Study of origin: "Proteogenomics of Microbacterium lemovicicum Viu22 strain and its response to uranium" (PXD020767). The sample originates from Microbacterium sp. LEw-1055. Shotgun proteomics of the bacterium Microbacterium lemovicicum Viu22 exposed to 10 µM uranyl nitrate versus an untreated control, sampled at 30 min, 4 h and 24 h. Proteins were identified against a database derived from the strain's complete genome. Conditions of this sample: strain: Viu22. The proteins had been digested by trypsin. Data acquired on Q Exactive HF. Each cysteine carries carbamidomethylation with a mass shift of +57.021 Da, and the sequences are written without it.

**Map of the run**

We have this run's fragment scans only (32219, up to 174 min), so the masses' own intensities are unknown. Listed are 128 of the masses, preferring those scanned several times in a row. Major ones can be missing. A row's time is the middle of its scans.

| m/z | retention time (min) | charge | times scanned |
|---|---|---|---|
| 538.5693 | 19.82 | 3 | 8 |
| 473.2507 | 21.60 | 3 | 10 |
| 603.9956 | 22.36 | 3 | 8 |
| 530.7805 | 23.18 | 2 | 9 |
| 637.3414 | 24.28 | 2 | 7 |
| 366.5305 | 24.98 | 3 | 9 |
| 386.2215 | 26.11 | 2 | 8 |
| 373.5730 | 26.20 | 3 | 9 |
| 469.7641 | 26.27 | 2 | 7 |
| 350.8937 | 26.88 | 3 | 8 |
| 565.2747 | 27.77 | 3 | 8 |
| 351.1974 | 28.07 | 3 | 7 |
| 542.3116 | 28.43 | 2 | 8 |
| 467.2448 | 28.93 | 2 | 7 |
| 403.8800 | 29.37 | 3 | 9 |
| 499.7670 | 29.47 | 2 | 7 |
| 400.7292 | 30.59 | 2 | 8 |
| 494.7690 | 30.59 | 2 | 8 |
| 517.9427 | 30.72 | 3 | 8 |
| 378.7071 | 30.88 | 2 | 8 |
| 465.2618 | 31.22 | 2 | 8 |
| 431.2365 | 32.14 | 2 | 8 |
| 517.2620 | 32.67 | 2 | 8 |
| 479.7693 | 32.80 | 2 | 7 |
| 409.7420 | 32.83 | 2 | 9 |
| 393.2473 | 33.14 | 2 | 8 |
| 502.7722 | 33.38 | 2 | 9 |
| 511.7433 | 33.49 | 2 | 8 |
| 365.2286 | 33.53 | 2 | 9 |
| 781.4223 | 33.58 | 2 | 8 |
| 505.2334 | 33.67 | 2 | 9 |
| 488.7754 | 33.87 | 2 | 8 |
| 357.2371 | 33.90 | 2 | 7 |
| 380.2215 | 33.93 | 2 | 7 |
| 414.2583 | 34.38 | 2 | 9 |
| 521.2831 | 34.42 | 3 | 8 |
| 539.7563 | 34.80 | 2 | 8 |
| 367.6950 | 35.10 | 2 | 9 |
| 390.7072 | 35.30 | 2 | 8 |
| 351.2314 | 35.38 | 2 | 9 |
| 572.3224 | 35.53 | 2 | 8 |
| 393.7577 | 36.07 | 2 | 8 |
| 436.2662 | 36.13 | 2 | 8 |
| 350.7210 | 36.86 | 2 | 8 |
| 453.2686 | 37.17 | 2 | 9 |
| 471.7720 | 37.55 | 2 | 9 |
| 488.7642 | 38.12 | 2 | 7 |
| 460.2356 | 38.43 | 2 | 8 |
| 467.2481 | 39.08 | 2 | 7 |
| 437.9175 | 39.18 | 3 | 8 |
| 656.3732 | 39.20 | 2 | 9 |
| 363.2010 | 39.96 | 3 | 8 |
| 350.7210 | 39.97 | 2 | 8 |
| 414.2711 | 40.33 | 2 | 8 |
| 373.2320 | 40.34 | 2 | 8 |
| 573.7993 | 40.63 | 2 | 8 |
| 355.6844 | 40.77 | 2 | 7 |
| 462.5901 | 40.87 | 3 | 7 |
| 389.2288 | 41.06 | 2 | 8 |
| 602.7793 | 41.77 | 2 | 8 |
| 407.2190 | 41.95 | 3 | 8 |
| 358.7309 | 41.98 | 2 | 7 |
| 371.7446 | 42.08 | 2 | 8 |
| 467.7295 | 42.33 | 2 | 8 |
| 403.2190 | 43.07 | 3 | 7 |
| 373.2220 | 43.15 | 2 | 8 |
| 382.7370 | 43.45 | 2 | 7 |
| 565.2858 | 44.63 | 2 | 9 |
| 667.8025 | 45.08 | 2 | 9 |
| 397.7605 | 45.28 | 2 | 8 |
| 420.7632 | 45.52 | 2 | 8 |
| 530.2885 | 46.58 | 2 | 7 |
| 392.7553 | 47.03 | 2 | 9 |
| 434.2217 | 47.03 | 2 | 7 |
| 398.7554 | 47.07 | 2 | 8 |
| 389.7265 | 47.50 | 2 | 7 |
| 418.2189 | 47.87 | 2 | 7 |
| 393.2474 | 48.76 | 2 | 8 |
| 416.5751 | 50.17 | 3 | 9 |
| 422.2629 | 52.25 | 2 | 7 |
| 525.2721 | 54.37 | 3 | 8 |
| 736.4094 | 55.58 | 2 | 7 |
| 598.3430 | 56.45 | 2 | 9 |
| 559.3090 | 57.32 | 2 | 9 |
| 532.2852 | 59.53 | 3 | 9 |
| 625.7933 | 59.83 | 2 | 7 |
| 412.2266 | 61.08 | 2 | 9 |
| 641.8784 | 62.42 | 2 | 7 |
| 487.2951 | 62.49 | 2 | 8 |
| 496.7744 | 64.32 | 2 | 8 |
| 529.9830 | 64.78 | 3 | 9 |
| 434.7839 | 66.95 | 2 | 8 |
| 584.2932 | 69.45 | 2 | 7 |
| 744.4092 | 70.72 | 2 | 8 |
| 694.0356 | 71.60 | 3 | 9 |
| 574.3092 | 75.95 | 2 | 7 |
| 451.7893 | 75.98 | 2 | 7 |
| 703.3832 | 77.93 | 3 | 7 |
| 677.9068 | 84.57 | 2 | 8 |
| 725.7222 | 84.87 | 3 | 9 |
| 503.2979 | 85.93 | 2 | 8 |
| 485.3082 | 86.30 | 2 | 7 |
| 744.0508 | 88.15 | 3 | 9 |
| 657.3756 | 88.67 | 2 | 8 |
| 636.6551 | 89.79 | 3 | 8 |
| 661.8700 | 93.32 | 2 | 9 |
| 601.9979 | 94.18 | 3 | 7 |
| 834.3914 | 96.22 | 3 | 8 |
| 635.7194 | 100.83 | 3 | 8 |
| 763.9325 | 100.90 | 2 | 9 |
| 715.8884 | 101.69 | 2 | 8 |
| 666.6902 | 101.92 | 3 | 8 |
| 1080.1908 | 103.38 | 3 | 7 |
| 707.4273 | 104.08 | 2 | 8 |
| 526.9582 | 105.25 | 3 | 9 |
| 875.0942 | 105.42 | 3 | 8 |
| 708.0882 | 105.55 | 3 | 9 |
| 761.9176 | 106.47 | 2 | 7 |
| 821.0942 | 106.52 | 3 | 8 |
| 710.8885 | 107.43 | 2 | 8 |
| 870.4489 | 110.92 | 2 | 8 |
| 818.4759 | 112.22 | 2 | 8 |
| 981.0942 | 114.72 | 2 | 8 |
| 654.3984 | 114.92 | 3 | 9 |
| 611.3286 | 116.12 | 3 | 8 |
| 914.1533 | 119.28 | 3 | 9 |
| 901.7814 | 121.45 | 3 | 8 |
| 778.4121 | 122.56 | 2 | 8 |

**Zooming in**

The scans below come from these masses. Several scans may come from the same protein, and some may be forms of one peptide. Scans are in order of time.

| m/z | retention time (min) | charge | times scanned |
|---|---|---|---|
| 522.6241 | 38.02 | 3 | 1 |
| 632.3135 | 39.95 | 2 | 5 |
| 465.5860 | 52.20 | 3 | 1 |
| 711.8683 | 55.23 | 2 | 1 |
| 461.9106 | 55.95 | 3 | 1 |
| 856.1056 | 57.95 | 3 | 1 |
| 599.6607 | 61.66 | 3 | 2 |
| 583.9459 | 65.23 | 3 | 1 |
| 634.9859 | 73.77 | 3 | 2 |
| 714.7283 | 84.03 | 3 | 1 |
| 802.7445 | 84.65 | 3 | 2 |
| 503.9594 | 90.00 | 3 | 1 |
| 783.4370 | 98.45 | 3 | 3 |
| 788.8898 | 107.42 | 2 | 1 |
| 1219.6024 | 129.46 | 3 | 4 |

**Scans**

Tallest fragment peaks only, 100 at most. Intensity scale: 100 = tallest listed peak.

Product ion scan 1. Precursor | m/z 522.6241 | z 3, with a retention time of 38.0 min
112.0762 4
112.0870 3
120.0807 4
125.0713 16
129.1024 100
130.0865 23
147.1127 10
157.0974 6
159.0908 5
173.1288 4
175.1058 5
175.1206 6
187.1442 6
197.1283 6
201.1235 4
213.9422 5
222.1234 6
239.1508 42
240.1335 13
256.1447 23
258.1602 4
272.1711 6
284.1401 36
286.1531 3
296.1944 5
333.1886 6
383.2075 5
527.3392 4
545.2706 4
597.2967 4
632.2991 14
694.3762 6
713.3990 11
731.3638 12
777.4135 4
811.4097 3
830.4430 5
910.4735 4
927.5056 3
Identified fragments:
m/z 112.0870: R-NH3 immonium
m/z 120.0807: b2-H2O++
m/z 159.0908: W immonium
m/z 175.1206: y1
m/z 239.1508: b2-H2O
m/z 240.1335: b2-NH3
m/z 272.1711: y2
m/z 383.2075: PWV internal
m/z 527.3392: y4
m/z 713.3990: y6
m/z 811.4097: y7-NH3
m/z 910.4735: b8
m/z 927.5056: y8
Peptide: QKPWVVDGEVRPR
Confidence in the match: 99%
From: Dihydrolipoamide acetyltransferase component of pyruvate dehydrogenase complex (NS220_01815, A0A147F0Z0, Microbacterium testaceum)

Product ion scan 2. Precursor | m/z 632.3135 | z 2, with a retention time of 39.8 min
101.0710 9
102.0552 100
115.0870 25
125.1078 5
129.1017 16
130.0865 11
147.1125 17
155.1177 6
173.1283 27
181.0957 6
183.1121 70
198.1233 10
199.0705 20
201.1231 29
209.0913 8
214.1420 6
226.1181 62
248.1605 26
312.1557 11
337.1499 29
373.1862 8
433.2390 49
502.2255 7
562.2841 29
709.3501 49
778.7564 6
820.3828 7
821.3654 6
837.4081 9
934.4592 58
Identified fragments:
m/z 101.0710: Q immonium
m/z 102.0552: E immonium
m/z 129.1017: y1-H2O
m/z 130.0865: y1-NH3
m/z 147.1125: y1
m/z 173.1283: a2
m/z 183.1121: b2-H2O
m/z 198.1233: PQ-CO internal
m/z 201.1231: b2
m/z 226.1181: PQ internal
m/z 248.1605: y2
m/z 312.1557: b3-H2O
m/z 373.1862: PQF internal
m/z 433.2390: y4
m/z 502.2255: EPQF internal
m/z 562.2841: y5
m/z 709.3501: y6
m/z 820.3828: y7-NH3
m/z 837.4081: y7
m/z 934.4592: y8
Peptide: LSEPQFEGQTK
Confidence in the match: 99%
From: DNA gyrase subunit B (gyrB, A0A4Y3QPB6, Microbacterium testaceum)

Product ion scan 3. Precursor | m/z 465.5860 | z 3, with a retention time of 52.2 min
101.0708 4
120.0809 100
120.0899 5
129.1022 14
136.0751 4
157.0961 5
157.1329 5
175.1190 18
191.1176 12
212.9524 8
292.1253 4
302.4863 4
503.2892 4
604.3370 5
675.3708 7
Identified fragments:
m/z 120.0809: F immonium
m/z 175.1190: y1
m/z 191.1176: a2
m/z 503.2892: y4
m/z 604.3370: y5
m/z 675.3708: y6
Peptide: FAPSGFLATKAER
Confidence in the match: 90%

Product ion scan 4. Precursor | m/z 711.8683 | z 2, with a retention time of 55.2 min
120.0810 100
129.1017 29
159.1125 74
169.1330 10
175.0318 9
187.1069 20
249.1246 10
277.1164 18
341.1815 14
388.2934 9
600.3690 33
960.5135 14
Identified fragments:
m/z 120.0810: F immonium
m/z 129.1017: y1-H2O
m/z 159.1125: a2
m/z 187.1069: b2
m/z 249.1246: FE-CO internal
m/z 277.1164: FE internal
m/z 341.1815: PDK internal
m/z 388.2934: y3
m/z 600.3690: y5
m/z 960.5135: y9
Peptide: SVFESAAMPDKLK
Confidence in the match: 90%
From: DNA gyrase subunit B (gyrB, A0A4Y3QPB6, Microbacterium testaceum)

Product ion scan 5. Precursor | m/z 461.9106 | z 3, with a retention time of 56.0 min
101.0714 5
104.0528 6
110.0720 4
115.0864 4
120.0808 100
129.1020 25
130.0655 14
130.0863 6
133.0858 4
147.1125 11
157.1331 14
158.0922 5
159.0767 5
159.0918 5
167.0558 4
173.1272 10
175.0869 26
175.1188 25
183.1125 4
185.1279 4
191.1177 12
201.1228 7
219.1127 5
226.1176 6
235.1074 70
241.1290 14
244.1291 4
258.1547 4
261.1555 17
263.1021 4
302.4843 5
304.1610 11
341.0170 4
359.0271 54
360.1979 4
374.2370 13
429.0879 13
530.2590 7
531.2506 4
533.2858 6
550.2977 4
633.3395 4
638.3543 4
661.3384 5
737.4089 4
Identified fragments:
m/z 101.0714: Q immonium
m/z 104.0528: M immonium
m/z 120.0808: F immonium
m/z 129.1020: y1-H2O
m/z 130.0863: y1-NH3
m/z 147.1125: y1
m/z 241.1290: b2-NH3
m/z 244.1291: y2-NH3
m/z 258.1547: b2
m/z 261.1555: y2
m/z 374.2370: y3
m/z 533.2858: b4
m/z 661.3384: b5
Peptide: TRFQQMAFLNK
Confidence in the match: 99%
From: DNA gyrase subunit B (gyrB, A0A4Y3QPB6, Microbacterium testaceum)

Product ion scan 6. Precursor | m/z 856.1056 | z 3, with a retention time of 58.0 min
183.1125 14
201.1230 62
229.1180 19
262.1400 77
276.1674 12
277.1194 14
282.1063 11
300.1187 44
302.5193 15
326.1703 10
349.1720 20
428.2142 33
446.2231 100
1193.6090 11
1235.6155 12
Identified fragments:
m/z 201.1230: a2
m/z 229.1180: b2
m/z 262.1400: y2
m/z 277.1194: FE internal
m/z 282.1063: PSD-H2O internal
m/z 300.1187: PSD internal
m/z 326.1703: PVE internal
m/z 349.1720: y3
m/z 428.2142: y4-H2O
m/z 446.2231: y4
m/z 1235.6155: y12
Peptide: EVFEQFAARPRPPQPVEAAPSDK
Confidence in the match: 60%
Competing matches: none of these (confidence 40%)

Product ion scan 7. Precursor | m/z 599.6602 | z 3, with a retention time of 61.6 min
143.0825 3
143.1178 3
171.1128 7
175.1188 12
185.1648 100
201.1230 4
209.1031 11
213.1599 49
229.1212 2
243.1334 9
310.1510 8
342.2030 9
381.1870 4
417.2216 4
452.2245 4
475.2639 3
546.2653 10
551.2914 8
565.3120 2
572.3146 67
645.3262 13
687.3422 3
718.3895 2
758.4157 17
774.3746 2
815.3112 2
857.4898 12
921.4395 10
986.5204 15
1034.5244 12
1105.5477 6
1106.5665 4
Identified fragments:
m/z 143.0825: AA internal
m/z 143.1178: VA-CO internal
m/z 171.1128: VA internal
m/z 175.1188: y1
m/z 185.1648: a2
m/z 209.1031: HA internal
m/z 213.1599: b2
m/z 310.1510: ATH internal
m/z 381.1870: AATH internal
m/z 475.2639: y4
m/z 572.3146: y5
m/z 687.3422: y6
m/z 774.3746: y7
m/z 921.4395: y8
m/z 1034.5244: y9
Peptide: VIVAATHAIFSDPATQR
Confidence in the match: 99%
Probable co-eluting peptide: VLEVLVEQNR (2+, m/z 599.84): b3 342.2030, y3 417.2216, y4 546.2653, y5 645.3262, y6 758.4157, y8 986.5204

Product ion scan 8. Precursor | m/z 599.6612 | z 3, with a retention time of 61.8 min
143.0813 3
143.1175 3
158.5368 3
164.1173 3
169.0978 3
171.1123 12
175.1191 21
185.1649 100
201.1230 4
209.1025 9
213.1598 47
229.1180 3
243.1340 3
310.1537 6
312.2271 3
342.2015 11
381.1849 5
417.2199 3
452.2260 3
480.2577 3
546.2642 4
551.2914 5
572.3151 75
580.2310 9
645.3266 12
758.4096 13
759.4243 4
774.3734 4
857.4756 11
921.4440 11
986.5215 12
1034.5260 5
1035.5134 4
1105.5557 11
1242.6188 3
The same precursor as scan 7 and at about the same time. Shared peaks include that scan's b2, y1, y5, y7, y8 and y9.
Identified fragments:
m/z 143.0813: AA internal
m/z 143.1175: VA-CO internal
m/z 169.0978: PA internal
m/z 171.1123: VA internal
m/z 175.1191: y1
m/z 185.1649: a2
m/z 209.1025: HA internal
m/z 213.1598: b2
m/z 312.2271: b3
m/z 381.1849: AATH internal
m/z 572.3151: y5
m/z 774.3734: y7
m/z 921.4440: y8
m/z 1034.5260: y9
m/z 1105.5557: y10
m/z 1242.6188: y11
Peptide: VIVAATHAIFSDPATQR
Confidence in the match: 99%
Probable co-eluting peptide: VLEVLVEQNR (2+, m/z 599.84): b3 342.2015, y3 417.2199, y4 546.2642, y5 645.3266, y6 758.4096, y8 986.5215

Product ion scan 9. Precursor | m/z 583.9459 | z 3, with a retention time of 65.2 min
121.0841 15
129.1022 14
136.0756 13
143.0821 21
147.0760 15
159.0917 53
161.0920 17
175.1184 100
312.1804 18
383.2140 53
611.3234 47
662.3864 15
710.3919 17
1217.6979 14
Identified fragments:
m/z 159.0917: W immonium
m/z 161.0920: a2
m/z 175.1184: y1
m/z 312.1804: y2
m/z 383.2140: y3
m/z 611.3234: y5
m/z 710.3919: y6
Peptide: STFSSGEGTWVLDAHR
Confidence in the match: 90%

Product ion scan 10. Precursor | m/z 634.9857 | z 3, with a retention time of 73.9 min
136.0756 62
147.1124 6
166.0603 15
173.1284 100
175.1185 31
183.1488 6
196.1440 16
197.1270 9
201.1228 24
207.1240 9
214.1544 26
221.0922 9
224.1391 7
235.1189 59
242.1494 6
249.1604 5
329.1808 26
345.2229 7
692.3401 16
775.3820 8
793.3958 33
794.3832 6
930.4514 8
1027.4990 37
Identified fragments:
m/z 136.0756: Y immonium
m/z 173.1284: a2
m/z 175.1185: y1
m/z 201.1228: b2
m/z 207.1240: PH-CO internal
m/z 214.1544: IQ-CO internal
m/z 221.0922: YG internal
m/z 235.1189: PH internal
m/z 242.1494: IQ internal
m/z 329.1808: b3
m/z 345.2229: y3
m/z 692.3401: y6
m/z 775.3820: y7-H2O
m/z 793.3958: y7
m/z 930.4514: y8
m/z 1027.4990: y9
Peptide: SIQLYGVDPHTMSEAVR
Confidence in the match: 99%

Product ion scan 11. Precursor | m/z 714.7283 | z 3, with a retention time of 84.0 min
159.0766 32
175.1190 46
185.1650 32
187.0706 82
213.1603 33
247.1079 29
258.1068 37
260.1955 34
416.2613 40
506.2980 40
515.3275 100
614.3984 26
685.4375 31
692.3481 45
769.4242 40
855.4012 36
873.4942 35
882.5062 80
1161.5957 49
Identified fragments:
m/z 159.0766: EG-CO internal
m/z 175.1190: y1
m/z 185.1650: LV-CO internal
m/z 187.0706: EG internal
m/z 213.1603: LV internal
m/z 416.2613: y4
m/z 515.3275: y5
m/z 614.3984: y6
m/z 685.4375: y7
m/z 769.4242: b7
m/z 873.4942: y9
m/z 882.5062: b8
m/z 1161.5957: y13
Peptide: LAREEGLLVGGSSGMAVVGALR
Confidence in the match: 90%
From: Cystathionine beta-synthase (RSA3_06375, A0A147F9A3, Microbacterium testaceum)

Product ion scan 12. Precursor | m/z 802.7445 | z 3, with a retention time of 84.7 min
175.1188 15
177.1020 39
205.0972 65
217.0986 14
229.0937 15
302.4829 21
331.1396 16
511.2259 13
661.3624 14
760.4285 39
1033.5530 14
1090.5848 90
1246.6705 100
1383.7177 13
Identified fragments:
m/z 175.1188: y1
m/z 177.1020: a2
m/z 205.0972: b2
m/z 229.0937: GGGG internal
m/z 661.3624: y6
m/z 760.4285: y7
m/z 1033.5530: y10
m/z 1090.5848: y11
m/z 1246.6705: y13
m/z 1383.7177: y14
Peptide: FGGGGYAVSGGLHGVGSSVVNALSTR
Confidence in the match: 90%
From: DNA gyrase subunit B (gyrB, A0A4Y3QPB6, Microbacterium testaceum)

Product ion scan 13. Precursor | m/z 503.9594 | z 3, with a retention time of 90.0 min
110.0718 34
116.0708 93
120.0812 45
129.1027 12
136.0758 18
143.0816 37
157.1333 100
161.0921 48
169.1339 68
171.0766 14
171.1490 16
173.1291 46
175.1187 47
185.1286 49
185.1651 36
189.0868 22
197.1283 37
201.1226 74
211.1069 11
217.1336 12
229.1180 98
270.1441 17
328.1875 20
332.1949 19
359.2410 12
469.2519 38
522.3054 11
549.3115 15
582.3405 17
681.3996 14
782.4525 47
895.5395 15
Identified fragments:
m/z 110.0718: H immonium
m/z 129.1027: y1-H2O
m/z 161.0921: a2
m/z 171.0766: b2-H2O
m/z 189.0868: b2
m/z 270.1441: b3-H2O
m/z 328.1875: VEV internal
m/z 332.1949: y4
m/z 469.2519: y5
m/z 582.3405: y6
m/z 681.3996: y7
m/z 782.4525: y8
m/z 895.5395: y9
Peptide: STVEVVLTVLHAGGK
Confidence in the match: 99%
From: DNA gyrase subunit B (gyrB, A0A4Y3QPB6, Microbacterium testaceum)

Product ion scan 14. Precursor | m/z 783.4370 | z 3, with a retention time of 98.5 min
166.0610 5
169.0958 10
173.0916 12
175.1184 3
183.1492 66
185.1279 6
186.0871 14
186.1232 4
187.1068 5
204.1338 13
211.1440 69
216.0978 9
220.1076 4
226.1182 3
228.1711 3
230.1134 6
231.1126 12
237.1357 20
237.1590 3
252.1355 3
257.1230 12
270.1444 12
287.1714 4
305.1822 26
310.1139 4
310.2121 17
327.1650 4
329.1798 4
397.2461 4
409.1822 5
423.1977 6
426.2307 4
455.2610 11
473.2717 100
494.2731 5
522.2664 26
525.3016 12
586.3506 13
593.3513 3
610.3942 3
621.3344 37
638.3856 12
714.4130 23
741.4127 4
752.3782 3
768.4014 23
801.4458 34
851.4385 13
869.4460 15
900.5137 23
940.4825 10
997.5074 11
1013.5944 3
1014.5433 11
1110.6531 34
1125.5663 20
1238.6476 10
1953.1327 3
Identified fragments:
m/z 169.0958: PA internal
m/z 173.0916: TA internal
m/z 183.1492: LP-CO internal
m/z 185.1279: AL internal
m/z 186.0871: GQ internal
m/z 186.1232: y2-H2O
m/z 187.1068: y2-NH3
m/z 204.1338: y2
m/z 211.1440: LP internal
m/z 216.0978: SGA internal
m/z 230.1134: TAG internal
m/z 237.1357: b2
m/z 252.1355: PAT-H2O internal
m/z 257.1230: AGQ internal
m/z 270.1444: PAT internal
m/z 287.1714: y3-H2O
m/z 305.1822: y3
m/z 310.1139: HGD internal
m/z 310.2121: PLV internal
m/z 327.1650: PATG internal
m/z 329.1798: SGAL internal
m/z 397.2461: PLVS internal
m/z 409.1822: b4
m/z 423.1977: HGDL internal
m/z 455.2610: y5-H2O
m/z 473.2717: y5
m/z 494.2731: a5
m/z 522.2664: b5
m/z 525.3016: PLVSGA internal
m/z 586.3506: y6
m/z 621.3344: b6
m/z 714.4130: y8
m/z 768.4014: b7
m/z 801.4458: y9
m/z 851.4385: b8-H2O
m/z 869.4460: b8
m/z 900.5137: y10
m/z 940.4825: b9
m/z 997.5074: b10
m/z 1013.5944: y11
m/z 1110.6531: y12
m/z 1125.5663: b11
m/z 1238.6476: b12
Peptide: VHGDLVFTAGQLPLVSGALPATGK
Confidence in the match: 99%

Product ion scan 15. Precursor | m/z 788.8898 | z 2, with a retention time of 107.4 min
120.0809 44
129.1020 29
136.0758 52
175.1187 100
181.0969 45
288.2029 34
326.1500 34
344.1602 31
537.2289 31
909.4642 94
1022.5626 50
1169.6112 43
Identified fragments:
m/z 120.0809: F immonium
m/z 136.0758: Y immonium
m/z 175.1187: y1
m/z 181.0969: b2-CH4SO
m/z 288.2029: y2
m/z 344.1602: b3-CH4SO
m/z 909.4642: y7
m/z 1022.5626: y8
m/z 1169.6112: y9
Peptide: M[+15.9949]PYFLYSLEELR
Confidence in the match: 90%

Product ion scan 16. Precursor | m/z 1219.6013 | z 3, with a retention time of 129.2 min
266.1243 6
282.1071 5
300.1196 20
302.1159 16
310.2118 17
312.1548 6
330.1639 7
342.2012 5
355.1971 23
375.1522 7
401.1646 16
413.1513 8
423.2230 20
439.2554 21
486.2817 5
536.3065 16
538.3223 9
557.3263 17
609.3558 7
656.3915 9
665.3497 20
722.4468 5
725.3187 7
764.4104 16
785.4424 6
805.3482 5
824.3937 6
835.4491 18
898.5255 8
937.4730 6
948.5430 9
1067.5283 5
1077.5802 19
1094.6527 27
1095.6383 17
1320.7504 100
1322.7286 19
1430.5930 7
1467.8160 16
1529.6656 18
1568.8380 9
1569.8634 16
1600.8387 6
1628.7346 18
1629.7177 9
Identified fragments:
m/z 266.1243: HQ internal
m/z 300.1196: b3-H2O
m/z 310.2118: PVI internal
m/z 312.1548: DTL-H2O internal
m/z 330.1639: DTL internal
m/z 342.2012: VLE internal
m/z 355.1971: y3-H2O
m/z 375.1522: TTGD internal
m/z 401.1646: b4-H2O
m/z 423.2230: PEPV internal
m/z 439.2554: EPVI internal
m/z 536.3065: PEPVI internal
m/z 538.3223: PVIEV internal
m/z 557.3263: y5
m/z 609.3558: PVIEVA internal
m/z 656.3915: y6
m/z 665.3497: PEPVIE internal
m/z 785.4424: y7
m/z 805.3482: b8
m/z 898.5255: y8
m/z 1094.6527: y10
m/z 1320.7504: y12
m/z 1430.5930: b14
m/z 1467.8160: y13
m/z 1529.6656: b15
m/z 1568.8380: y14
m/z 1628.7346: b16
Peptide: DTTTGDTLSDSAHQVVLESMTFPEPVIEVAIEPK
Confidence in the match: 90%

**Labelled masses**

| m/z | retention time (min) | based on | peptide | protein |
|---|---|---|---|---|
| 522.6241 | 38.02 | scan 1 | QKPWVVDGEVRPR | Dihydrolipoamide acetyltransferase component of pyruvate dehydrogenase complex (A0A147F0Z0) |
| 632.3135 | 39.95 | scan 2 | LSEPQFEGQTK | gyrB |
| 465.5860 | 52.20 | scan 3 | FAPSGFLATKAER | - |
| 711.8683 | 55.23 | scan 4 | SVFESAAMPDKLK | gyrB |
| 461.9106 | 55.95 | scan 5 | TRFQQMAFLNK | gyrB |
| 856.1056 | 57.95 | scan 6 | EVFEQFAARPRPPQPVEAAPSDK (uncertain) | - |
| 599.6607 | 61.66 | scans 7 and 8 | VIVAATHAIFSDPATQR | - |
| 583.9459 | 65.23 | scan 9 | STFSSGEGTWVLDAHR | - |
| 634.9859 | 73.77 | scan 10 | SIQLYGVDPHTMSEAVR | - |
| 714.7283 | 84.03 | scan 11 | LAREEGLLVGGSSGMAVVGALR | Cystathionine beta-synthase (A0A147F9A3) |
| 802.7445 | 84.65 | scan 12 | FGGGGYAVSGGLHGVGSSVVNALSTR | gyrB |
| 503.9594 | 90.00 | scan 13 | STVEVVLTVLHAGGK | gyrB |
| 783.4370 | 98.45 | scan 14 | VHGDLVFTAGQLPLVSGALPATGK | - |
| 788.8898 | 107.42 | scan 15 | M[+15.9949]PYFLYSLEELR | - |
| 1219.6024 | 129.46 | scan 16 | DTTTGDTLSDSAHQVVLESMTFPEPVIEVAIEPK | - |

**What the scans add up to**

- Scans 2, 4, 5, 12 and 13: 5 peptides of DNA gyrase subunit B (gyrB, A0A4Y3QPB6, Microbacterium testaceum). These scans cover residues 109-149, 209-219, 366-376 and 435-447 of its 679 residues.